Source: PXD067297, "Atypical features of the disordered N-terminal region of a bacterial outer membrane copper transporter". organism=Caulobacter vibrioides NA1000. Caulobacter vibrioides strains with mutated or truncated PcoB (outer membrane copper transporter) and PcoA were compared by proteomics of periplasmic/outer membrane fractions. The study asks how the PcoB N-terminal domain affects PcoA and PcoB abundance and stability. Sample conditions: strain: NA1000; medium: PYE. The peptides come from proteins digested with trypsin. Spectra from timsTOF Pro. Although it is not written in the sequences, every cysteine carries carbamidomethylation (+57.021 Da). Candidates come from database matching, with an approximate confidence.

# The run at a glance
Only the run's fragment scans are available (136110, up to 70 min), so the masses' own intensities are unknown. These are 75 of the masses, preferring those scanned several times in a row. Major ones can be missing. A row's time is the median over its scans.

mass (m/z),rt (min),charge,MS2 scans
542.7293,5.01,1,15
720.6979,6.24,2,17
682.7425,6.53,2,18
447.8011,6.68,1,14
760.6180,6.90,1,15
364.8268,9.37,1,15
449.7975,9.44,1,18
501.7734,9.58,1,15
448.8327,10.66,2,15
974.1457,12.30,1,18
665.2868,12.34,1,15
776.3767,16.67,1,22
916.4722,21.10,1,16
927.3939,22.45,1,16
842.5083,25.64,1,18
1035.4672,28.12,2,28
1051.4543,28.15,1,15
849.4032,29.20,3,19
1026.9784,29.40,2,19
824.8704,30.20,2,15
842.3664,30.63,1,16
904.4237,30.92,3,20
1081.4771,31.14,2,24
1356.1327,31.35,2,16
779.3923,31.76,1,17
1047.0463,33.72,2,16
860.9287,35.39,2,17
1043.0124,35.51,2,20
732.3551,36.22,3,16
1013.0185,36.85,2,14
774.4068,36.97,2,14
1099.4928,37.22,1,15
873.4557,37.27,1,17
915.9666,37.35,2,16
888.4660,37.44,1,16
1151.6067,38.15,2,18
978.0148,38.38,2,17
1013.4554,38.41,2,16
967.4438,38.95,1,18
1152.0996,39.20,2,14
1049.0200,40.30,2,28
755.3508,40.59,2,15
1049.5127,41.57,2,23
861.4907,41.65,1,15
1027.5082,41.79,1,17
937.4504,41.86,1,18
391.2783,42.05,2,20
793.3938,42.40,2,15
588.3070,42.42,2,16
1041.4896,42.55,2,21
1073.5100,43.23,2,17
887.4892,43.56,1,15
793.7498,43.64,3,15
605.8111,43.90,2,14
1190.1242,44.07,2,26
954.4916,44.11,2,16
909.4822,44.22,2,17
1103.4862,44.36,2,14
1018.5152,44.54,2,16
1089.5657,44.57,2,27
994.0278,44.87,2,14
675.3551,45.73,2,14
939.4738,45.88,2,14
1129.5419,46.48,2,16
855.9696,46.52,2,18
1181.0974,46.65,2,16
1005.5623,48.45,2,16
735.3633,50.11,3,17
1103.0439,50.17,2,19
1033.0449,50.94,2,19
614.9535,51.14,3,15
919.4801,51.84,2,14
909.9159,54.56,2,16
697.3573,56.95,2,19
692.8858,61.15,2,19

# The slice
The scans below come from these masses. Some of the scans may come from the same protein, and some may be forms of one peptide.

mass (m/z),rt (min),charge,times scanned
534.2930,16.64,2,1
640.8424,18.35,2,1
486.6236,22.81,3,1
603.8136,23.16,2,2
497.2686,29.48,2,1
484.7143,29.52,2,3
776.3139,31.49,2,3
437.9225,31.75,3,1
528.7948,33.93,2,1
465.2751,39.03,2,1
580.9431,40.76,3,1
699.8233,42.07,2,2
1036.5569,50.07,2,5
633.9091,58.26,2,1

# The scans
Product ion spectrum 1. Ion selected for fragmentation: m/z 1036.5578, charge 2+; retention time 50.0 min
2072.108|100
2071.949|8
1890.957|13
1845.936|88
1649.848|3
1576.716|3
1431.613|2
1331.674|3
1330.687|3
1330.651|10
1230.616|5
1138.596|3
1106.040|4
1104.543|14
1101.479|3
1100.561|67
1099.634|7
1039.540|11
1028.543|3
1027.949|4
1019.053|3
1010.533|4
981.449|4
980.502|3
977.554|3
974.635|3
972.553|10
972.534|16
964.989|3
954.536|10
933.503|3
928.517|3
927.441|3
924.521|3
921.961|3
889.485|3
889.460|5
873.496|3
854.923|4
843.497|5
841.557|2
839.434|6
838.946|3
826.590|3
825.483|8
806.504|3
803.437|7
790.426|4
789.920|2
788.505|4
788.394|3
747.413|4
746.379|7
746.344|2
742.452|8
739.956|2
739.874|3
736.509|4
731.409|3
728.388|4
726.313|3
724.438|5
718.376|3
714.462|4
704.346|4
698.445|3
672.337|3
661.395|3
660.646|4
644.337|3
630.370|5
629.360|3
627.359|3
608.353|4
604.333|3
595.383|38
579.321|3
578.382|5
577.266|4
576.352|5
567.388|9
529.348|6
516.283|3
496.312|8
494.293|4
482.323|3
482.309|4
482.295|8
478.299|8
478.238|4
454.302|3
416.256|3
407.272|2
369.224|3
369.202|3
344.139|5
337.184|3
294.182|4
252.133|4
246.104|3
Peptide matches:
* ILPTAVFTEPNTGSDLGALR - firm
Protein: Acyl-CoA dehydrogenase (CCNA_03184, A0A0H3CAZ0)
Fragment ions:
mz,ion
416.256,y4
529.348,y5
731.409,y7
889.485,y9
1100.561,y11
1330.651,y13
1845.936,y18
496.312,b5
595.383,b6
742.452,b7
843.497,b8
972.534,b9
407.272,b4-H2O
478.299,b5-H2O
724.438,b7-H2O
825.483,b8-H2O
954.536,b9-H2O
567.388,a6
2072.108,precursor
516.283,internal PTAVF

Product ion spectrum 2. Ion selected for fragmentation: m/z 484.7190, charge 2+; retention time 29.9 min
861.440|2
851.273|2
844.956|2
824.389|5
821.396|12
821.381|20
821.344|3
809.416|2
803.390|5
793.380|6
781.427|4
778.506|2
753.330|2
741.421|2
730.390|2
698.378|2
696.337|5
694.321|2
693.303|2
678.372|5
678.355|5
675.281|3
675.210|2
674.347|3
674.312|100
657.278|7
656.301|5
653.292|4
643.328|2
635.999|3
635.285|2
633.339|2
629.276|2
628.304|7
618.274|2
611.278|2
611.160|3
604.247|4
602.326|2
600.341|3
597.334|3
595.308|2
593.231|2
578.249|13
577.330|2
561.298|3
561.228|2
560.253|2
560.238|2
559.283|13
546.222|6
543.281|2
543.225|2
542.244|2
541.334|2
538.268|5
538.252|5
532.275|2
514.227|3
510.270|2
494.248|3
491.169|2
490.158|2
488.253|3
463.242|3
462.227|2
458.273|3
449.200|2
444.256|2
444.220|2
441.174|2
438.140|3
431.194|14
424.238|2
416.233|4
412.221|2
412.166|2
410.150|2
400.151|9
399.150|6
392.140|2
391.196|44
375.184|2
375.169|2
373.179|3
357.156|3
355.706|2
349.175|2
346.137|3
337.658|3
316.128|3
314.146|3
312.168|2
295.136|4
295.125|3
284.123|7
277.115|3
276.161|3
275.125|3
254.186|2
Peptide matches:
* KFDPADFE - good
Protein: DUF72 domain-containing protein (CCNA_03207, A0A0H3CBQ6)
Fragment ions:
mz,ion
295.125,y2
410.150,y3
578.249,y5
391.196,b3
488.253,b4
559.283,b5
674.312,b6
337.658,b6²⁺
821.381,b7
277.115,y2-H2O
392.140,y3-H2O
560.238,y5-H2O
656.301,b6-H2O
657.278,b6-NH3
793.380,a7
284.123,internal DPA
399.150,internal DPAD

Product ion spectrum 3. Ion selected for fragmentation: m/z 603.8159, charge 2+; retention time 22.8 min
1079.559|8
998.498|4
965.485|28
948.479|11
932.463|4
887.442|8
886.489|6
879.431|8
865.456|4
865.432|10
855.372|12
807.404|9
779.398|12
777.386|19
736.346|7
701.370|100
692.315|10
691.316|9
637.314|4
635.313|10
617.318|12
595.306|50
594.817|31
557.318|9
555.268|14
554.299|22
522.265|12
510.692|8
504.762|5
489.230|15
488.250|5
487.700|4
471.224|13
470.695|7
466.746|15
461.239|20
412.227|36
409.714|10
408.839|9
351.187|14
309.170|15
Peptide matches:
* QLTYFAAHQK - firm
Protein: Acyl-CoA dehydrogenase (CCNA_03184, A0A0H3CAZ0)
Fragment ions:
mz,ion
412.227,y3
554.299,y5
701.370,y6
351.187,y6²⁺
965.485,y8
932.463,b8
488.250,b4-H2O
489.230,b4-NH3
635.313,b5-H2O
777.386,b7-H2O
594.817,precursor-H2O²⁺
595.306,precursor-NH3²⁺

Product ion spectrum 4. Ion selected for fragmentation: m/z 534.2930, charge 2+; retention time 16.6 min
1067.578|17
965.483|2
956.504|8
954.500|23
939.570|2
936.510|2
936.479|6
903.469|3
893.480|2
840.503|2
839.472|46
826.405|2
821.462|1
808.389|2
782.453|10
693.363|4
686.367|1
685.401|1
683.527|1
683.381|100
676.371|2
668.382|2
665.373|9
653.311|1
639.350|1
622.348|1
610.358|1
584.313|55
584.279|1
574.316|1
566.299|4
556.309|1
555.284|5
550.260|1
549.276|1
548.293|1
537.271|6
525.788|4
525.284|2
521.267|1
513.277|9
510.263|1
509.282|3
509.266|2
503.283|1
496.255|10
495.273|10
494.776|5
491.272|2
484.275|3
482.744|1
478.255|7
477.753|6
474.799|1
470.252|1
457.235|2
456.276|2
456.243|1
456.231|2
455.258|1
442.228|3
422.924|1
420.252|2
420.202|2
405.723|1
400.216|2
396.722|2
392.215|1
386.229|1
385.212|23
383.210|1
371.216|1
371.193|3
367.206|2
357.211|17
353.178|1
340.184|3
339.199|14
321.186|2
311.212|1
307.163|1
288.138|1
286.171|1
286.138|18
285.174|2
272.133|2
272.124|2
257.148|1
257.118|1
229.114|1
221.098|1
Peptide matches:
* LDGVVAQTHK - firm
Protein: DUF72 domain-containing protein (CCNA_03207, A0A0H3CBQ6)
Fragment ions:
mz,ion
513.277,y4
584.313,y5
782.453,y7
839.472,y8
954.500,y9
477.753,y9²⁺
286.138,b3
385.212,b4
484.275,b5
683.381,b7
367.206,y3-H2O
495.273,y4-H2O
496.255,y4-NH3
566.299,y5-H2O
383.210,y7-NH3²⁺
821.462,y8-H2O
936.479,y9-H2O
903.469,b9-H2O
357.211,a4
525.284,precursor-H2O²⁺
525.788,precursor-NH3²⁺
1067.578,precursor
272.124,internal DGV
371.193,internal DGVV
400.216,internal VAQT
478.255,y9²⁺ 13C

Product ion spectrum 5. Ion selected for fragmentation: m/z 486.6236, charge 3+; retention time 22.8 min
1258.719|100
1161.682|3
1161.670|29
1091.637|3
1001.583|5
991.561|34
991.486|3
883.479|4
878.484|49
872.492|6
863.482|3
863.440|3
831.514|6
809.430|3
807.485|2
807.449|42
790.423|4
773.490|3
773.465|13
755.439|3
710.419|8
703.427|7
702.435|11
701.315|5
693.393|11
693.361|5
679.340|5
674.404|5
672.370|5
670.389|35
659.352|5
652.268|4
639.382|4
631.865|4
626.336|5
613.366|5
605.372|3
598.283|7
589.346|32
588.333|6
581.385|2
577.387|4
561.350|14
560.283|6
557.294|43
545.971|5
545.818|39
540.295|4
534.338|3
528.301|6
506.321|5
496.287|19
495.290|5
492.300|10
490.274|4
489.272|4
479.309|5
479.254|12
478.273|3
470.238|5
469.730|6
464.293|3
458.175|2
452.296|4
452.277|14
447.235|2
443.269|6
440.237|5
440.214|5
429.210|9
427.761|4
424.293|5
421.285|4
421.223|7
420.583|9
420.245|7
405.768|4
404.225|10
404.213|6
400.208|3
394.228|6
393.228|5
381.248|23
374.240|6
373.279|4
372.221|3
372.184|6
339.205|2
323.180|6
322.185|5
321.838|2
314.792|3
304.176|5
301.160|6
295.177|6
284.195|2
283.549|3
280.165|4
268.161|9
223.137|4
Peptide matches:
* AKPAVLAHIAPQGGK - firm
Protein: Acyl-CoA dehydrogenase (CCNA_03184, A0A0H3CAZ0)
Fragment ions:
mz,ion
557.294,y6
670.389,y7
807.449,y8
404.225,y8²⁺
878.484,y9
991.561,y10
496.287,y10²⁺
545.818,y11²⁺
1161.670,y12
1258.719,y13
420.245,y13³⁺
372.184,y4-NH3
790.423,y8-NH3
280.165,b3-NH3
284.195,internal AVL
322.185,internal LAH
381.248,internal PAVL
589.346,internal PAVLAH
420.583,y13³⁺ 13C

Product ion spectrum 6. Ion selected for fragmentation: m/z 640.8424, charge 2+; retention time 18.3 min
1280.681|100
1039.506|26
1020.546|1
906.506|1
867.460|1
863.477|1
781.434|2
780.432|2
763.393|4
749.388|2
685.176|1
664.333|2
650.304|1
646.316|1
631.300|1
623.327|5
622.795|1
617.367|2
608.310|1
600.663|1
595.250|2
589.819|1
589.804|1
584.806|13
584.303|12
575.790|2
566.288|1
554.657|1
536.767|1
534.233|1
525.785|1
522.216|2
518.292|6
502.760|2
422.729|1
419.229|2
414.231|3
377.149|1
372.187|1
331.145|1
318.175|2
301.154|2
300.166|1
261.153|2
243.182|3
Peptide matches:
* LKGDSYVVTGNK - firm
Protein: Acyl-CoA dehydrogenase (CCNA_03184, A0A0H3CAZ0)
Fragment ions:
mz,ion
261.153,y2
318.175,y3
419.229,y4
518.292,y5
617.367,y6
780.432,y7
867.460,y8
1039.506,y10
584.303,y11²⁺
414.231,b4
664.333,b6
763.393,b7
1020.546,b10
300.166,y3-H2O
301.154,y3-NH3
575.790,y11-NH3²⁺
646.316,b6-H2O
422.729,b8-H2O²⁺
1280.681,precursor
372.187,internal VTGN
584.806,y11²⁺ 13C

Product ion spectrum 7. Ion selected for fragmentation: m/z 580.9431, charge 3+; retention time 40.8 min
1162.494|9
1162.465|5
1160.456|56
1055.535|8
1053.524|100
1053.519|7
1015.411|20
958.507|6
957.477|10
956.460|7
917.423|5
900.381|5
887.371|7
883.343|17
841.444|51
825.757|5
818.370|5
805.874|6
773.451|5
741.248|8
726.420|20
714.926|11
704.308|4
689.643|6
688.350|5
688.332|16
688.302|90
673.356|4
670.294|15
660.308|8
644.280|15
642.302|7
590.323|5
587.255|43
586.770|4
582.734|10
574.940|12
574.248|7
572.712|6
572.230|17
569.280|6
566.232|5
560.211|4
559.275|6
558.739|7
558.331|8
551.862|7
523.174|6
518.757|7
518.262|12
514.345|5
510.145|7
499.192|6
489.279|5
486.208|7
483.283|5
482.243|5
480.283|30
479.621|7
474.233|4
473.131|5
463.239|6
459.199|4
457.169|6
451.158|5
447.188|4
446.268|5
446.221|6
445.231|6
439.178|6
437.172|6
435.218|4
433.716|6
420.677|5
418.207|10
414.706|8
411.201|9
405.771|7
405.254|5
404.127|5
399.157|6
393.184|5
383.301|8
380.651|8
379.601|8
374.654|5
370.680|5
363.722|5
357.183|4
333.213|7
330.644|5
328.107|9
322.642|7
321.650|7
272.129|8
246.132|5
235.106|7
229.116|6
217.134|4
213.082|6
Peptide matches:
* WRDETPDDFVFSVK - firm
Protein: DUF72 domain-containing protein (CCNA_03207, A0A0H3CBQ6)
Fragment ions:
mz,ion
333.213,y3
480.283,y4
726.420,y6
841.444,y7
956.460,y8
1053.524,y9
642.302,y11²⁺
587.255,b4
688.302,b5
393.184,b6²⁺
900.381,b7
1015.411,b8
1162.494,b9
518.262,y9-H2O²⁺
518.757,y9-NH3²⁺
569.280,y10-NH3²⁺
670.294,b5-H2O
883.343,b7-NH3
660.308,a5
574.940,precursor-H2O³⁺
235.106,internal FS
574.248,internal PDDFV

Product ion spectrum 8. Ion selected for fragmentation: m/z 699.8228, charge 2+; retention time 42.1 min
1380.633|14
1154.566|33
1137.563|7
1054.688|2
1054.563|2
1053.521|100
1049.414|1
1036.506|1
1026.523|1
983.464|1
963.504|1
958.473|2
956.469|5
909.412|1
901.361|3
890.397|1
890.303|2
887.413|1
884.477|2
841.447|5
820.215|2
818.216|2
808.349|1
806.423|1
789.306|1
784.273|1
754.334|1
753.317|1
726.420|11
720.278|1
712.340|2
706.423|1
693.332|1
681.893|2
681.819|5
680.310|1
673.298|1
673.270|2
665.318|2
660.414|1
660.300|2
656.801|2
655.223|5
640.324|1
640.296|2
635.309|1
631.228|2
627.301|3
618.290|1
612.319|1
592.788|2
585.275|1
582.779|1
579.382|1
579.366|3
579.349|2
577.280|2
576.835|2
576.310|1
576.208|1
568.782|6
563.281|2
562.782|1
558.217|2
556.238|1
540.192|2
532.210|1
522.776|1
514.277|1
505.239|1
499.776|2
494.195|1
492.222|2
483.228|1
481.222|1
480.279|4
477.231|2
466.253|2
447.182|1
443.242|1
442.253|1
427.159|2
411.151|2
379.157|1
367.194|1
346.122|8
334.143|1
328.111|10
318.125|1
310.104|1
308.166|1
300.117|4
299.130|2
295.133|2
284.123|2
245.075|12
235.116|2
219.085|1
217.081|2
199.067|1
Compared with scan 7, the neutral mass is about 342.18 Da lighter. Recurring here: scan 7's y4, y6, y7, y8 and y9. Moved by the same mass: that scan's b4 to 245.075 (b2 here), b5 to 346.122 (b3 here).
Peptide matches:
* DETPDDFVFSVK - firm
Protein: DUF72 domain-containing protein (CCNA_03207, A0A0H3CBQ6)
Fragment ions:
mz,ion
480.279,y4
579.349,y5
726.420,y6
841.447,y7
956.469,y8
1053.521,y9
1154.566,y10
245.075,b2
346.122,b3
1036.506,y9-NH3
568.782,y10-H2O²⁺
328.111,b3-H2O
540.192,b5-H2O
655.223,b6-H2O
901.361,b8-H2O
217.081,a2
318.125,a3

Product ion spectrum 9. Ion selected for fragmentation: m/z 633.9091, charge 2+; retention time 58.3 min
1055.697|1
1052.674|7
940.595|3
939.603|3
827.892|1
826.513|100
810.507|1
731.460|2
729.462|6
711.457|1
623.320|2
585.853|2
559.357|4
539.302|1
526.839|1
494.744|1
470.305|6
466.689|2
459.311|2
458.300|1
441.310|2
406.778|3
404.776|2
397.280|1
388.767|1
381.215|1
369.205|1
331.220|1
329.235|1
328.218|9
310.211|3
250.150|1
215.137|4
Peptide matches:
* TLILPGLTGLLR - firm
Protein: Acyl-CoA dehydrogenase (CCNA_03184, A0A0H3CAZ0)
Fragment ions:
mz,ion
458.300,y4
559.357,y5
729.462,y7
826.513,y8
939.603,y9
470.305,y9²⁺
1052.674,y10
526.839,y10²⁺
215.137,b2
328.218,b3
441.310,b4
711.457,y7-H2O
310.211,b3-H2O

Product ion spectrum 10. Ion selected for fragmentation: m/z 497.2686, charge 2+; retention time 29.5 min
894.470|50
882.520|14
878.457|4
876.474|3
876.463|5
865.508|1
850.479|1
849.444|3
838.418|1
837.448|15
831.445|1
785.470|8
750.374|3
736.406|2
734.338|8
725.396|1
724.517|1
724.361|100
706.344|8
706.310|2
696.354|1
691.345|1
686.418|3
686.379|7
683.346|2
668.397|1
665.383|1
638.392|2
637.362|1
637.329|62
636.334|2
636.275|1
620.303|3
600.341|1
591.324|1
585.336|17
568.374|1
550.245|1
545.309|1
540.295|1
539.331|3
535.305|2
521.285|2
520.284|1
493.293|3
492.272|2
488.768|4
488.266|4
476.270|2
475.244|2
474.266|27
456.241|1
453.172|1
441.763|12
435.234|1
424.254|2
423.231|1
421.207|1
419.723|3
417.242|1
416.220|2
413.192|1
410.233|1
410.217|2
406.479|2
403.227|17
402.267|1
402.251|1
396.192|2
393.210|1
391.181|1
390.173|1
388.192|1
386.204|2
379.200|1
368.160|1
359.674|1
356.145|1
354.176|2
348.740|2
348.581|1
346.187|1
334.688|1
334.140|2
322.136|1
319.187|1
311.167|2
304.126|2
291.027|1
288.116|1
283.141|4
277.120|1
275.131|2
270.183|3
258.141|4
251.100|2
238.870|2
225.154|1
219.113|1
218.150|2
Peptide matches:
* VGLSYALDR - firm
Protein: Acyl-CoA dehydrogenase (CCNA_03184, A0A0H3CAZ0)
Fragment ions:
mz,ion
403.227,y3
474.266,y4
637.329,y5
724.361,y6
837.448,y7
894.470,y8
270.183,b3
520.284,b5
591.324,b6
386.204,y3-NH3
620.303,y5-NH3
706.344,y6-H2O
354.176,y6-NH3²⁺
410.217,y7-H2O²⁺
876.463,y8-H2O
686.379,b7-H2O
488.266,precursor-H2O²⁺
488.768,precursor-NH3²⁺
421.207,internal GLSY

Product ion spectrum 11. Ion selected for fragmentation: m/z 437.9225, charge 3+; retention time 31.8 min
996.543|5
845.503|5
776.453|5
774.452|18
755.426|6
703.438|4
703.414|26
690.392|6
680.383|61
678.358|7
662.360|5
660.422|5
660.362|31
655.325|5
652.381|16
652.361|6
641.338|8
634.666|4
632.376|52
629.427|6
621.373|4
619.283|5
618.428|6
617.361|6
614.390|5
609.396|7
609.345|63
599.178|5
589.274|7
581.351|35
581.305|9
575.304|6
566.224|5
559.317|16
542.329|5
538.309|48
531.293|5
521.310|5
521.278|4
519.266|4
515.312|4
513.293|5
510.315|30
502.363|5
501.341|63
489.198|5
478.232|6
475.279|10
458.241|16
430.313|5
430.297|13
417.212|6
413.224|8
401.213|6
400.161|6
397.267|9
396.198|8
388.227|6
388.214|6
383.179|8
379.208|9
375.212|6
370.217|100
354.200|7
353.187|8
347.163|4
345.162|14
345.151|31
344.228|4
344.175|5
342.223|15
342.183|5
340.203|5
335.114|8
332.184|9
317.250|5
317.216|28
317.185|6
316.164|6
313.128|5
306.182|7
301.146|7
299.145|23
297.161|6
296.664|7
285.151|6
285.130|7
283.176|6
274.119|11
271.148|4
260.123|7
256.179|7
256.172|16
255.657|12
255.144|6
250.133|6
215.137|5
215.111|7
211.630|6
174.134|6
Peptide matches:
* VRNPAAAMALIGK - firm
Protein: DUF72 domain-containing protein (CCNA_03207, A0A0H3CBQ6)
Fragment ions:
mz,ion
317.216,y3
430.297,y4
501.341,y5
632.376,y6
703.414,y7
774.452,y8
845.503,y9
256.179,b2
370.217,b3
538.309,b5
609.345,b6
680.383,b7
353.187,b3-NH3
521.278,b5-NH3
296.664,b6-NH3²⁺
662.360,b7-H2O
332.184,b7-NH3²⁺
342.223,a3
510.315,a5
581.351,a6
274.119,internal AAM

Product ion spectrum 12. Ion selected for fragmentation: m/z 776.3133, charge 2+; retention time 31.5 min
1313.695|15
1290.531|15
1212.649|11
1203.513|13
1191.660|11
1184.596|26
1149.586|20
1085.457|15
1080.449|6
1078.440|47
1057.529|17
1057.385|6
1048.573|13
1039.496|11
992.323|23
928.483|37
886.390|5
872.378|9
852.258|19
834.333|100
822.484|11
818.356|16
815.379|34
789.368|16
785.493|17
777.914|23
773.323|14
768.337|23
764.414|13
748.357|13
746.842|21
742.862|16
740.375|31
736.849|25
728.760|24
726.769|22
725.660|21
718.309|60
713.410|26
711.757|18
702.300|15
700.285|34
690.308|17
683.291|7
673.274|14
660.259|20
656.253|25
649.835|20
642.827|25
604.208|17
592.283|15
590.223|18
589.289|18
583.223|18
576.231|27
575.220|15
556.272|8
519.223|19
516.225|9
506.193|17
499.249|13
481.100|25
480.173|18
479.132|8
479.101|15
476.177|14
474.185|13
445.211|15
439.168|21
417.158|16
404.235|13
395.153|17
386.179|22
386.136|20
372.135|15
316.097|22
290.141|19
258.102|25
Peptide matches:
* GTDEAPFPAEGMSGGE - fair
Protein: Acyl-CoA dehydrogenase (CCNA_03184, A0A0H3CAZ0), if the peptide is right
Fragment ions:
mz,ion
480.173,y5
834.333,y9
1078.440,y11
474.185,b5
718.309,b7
886.390,b9
1203.513,b12
1290.531,b13
700.285,b7-H2O
690.308,a7

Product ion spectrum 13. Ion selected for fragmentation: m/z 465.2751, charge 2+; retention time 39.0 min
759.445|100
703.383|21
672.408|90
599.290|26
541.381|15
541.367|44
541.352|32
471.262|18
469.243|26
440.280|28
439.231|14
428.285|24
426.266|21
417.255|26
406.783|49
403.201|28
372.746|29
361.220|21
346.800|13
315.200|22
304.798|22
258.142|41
Peptide matches:
* GLSMLLAPK - firm
Protein: Acyl-CoA dehydrogenase (CCNA_03184, A0A0H3CAZ0)
Fragment ions:
mz,ion
315.200,y3
428.285,y4
541.367,y5
672.408,y6
759.445,y7
258.142,b3

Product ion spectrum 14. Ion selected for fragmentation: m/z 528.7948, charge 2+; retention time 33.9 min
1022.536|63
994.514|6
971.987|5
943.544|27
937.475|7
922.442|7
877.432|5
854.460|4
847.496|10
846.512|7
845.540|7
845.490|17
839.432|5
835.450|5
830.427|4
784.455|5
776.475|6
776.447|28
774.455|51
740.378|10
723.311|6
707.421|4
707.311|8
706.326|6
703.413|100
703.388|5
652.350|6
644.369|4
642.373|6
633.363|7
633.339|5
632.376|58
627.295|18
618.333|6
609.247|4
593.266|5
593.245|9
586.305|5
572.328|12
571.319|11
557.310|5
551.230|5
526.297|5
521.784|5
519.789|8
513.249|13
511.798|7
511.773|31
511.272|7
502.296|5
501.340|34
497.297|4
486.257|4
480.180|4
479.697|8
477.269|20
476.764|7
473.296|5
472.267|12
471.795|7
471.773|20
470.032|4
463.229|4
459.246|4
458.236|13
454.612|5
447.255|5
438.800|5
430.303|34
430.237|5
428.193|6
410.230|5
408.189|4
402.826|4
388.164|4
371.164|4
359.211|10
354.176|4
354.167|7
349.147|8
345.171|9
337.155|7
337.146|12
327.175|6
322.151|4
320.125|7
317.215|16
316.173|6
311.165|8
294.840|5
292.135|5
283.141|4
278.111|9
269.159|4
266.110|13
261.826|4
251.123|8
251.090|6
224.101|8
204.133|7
Against scan 11, the neutral mass is about 255.17 Da lighter. The peaks in common include scan 11's y3, y4, y5, y6, y7, y8 and y9. Moved by the same mass: that scan's b5 to 283.141 (b3 here), b6 to 354.176 (b4 here).
Peptide matches:
* NPAAAMALIGK - firm
Protein: DUF72 domain-containing protein (CCNA_03207, A0A0H3CBQ6)
Fragment ions:
mz,ion
204.133,y2
317.215,y3
430.303,y4
501.340,y5
632.376,y6
703.413,y7
774.455,y8
845.490,y9
471.773,y10²⁺
283.141,b3
354.176,b4
627.295,b7
740.378,b8
266.110,b3-NH3
337.155,b4-NH3
408.189,b5-NH3
835.450,b9-H2O
519.789,precursor-H2O²⁺
513.249,internal PAAAMA

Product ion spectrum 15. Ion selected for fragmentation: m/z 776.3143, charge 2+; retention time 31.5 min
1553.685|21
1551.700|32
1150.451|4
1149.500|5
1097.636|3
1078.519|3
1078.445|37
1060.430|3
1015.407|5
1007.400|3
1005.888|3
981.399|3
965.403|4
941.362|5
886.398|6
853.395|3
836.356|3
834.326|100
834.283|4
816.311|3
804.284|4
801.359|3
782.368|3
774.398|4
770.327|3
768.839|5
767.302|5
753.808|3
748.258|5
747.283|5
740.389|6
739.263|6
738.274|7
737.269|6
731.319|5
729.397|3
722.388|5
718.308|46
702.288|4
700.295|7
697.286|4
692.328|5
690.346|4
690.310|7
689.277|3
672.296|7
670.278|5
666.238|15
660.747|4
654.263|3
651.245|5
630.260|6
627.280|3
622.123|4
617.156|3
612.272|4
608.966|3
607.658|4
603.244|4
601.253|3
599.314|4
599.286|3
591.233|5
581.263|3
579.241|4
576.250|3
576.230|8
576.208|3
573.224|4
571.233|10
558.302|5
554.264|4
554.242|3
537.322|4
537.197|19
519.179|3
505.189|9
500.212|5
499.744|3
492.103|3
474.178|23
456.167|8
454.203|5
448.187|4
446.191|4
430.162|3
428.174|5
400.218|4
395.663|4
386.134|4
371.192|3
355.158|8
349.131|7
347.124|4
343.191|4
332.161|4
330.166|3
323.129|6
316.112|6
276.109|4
Peptide matches:
* GTDEAPFPAEGMSGGE - firm
Protein: Acyl-CoA dehydrogenase (CCNA_03184, A0A0H3CAZ0)
Fragment ions:
mz,ion
349.131,y4
537.197,y6
666.238,y7
737.269,y8
834.326,y9
981.399,y10
1078.445,y11
1149.500,y12
474.178,b5
571.233,b6
718.308,b7
886.398,b9
519.179,y6-H2O
816.311,y9-H2O
1060.430,y11-H2O
456.167,b5-H2O
700.295,b7-H2O
690.310,a7
767.302,precursor-H2O²⁺
316.112,internal DEA
355.158,internal PAEG

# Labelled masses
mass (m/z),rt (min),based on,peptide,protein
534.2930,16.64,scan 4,LDGVVAQTHK,DUF72 domain-containing protein (A0A0H3CBQ6)
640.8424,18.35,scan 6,LKGDSYVVTGNK,Acyl-CoA dehydrogenase (A0A0H3CAZ0)
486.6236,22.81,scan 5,AKPAVLAHIAPQGGK,Acyl-CoA dehydrogenase (A0A0H3CAZ0)
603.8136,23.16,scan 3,QLTYFAAHQK,Acyl-CoA dehydrogenase (A0A0H3CAZ0)
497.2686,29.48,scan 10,VGLSYALDR,Acyl-CoA dehydrogenase (A0A0H3CAZ0)
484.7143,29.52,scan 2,KFDPADFE,DUF72 domain-containing protein (A0A0H3CBQ6)
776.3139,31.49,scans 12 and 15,GTDEAPFPAEGMSGGE,Acyl-CoA dehydrogenase (A0A0H3CAZ0)
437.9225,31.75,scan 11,VRNPAAAMALIGK,DUF72 domain-containing protein (A0A0H3CBQ6)
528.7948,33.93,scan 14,NPAAAMALIGK,DUF72 domain-containing protein (A0A0H3CBQ6)
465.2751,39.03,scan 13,GLSMLLAPK,Acyl-CoA dehydrogenase (A0A0H3CAZ0)
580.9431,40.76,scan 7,WRDETPDDFVFSVK,DUF72 domain-containing protein (A0A0H3CBQ6)
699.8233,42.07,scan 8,DETPDDFVFSVK,DUF72 domain-containing protein (A0A0H3CBQ6)
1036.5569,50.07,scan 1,ILPTAVFTEPNTGSDLGALR,Acyl-CoA dehydrogenase (A0A0H3CAZ0)
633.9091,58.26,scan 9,TLILPGLTGLLR,Acyl-CoA dehydrogenase (A0A0H3CAZ0)

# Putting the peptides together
- Scans 1, 3, 5, 6, 9, 10, 13 and 15: 8 peptides of Acyl-CoA dehydrogenase (CCNA_03184, A0A0H3CAZ0). These scans cover residues 12-23, 36-50, 291-310, 315-326, 353-361, 364-379, 442-450 and 479-488 of its 564 residues. Scan 12 may belong here too.
- Scans 2, 4, 7, 8, 11 and 14: 6 peptides of DUF72 domain-containing protein (CCNA_03207, A0A0H3CBQ6). These scans cover residues 85-98, 143-150, 234-243 and 260-272 of its 275 residues.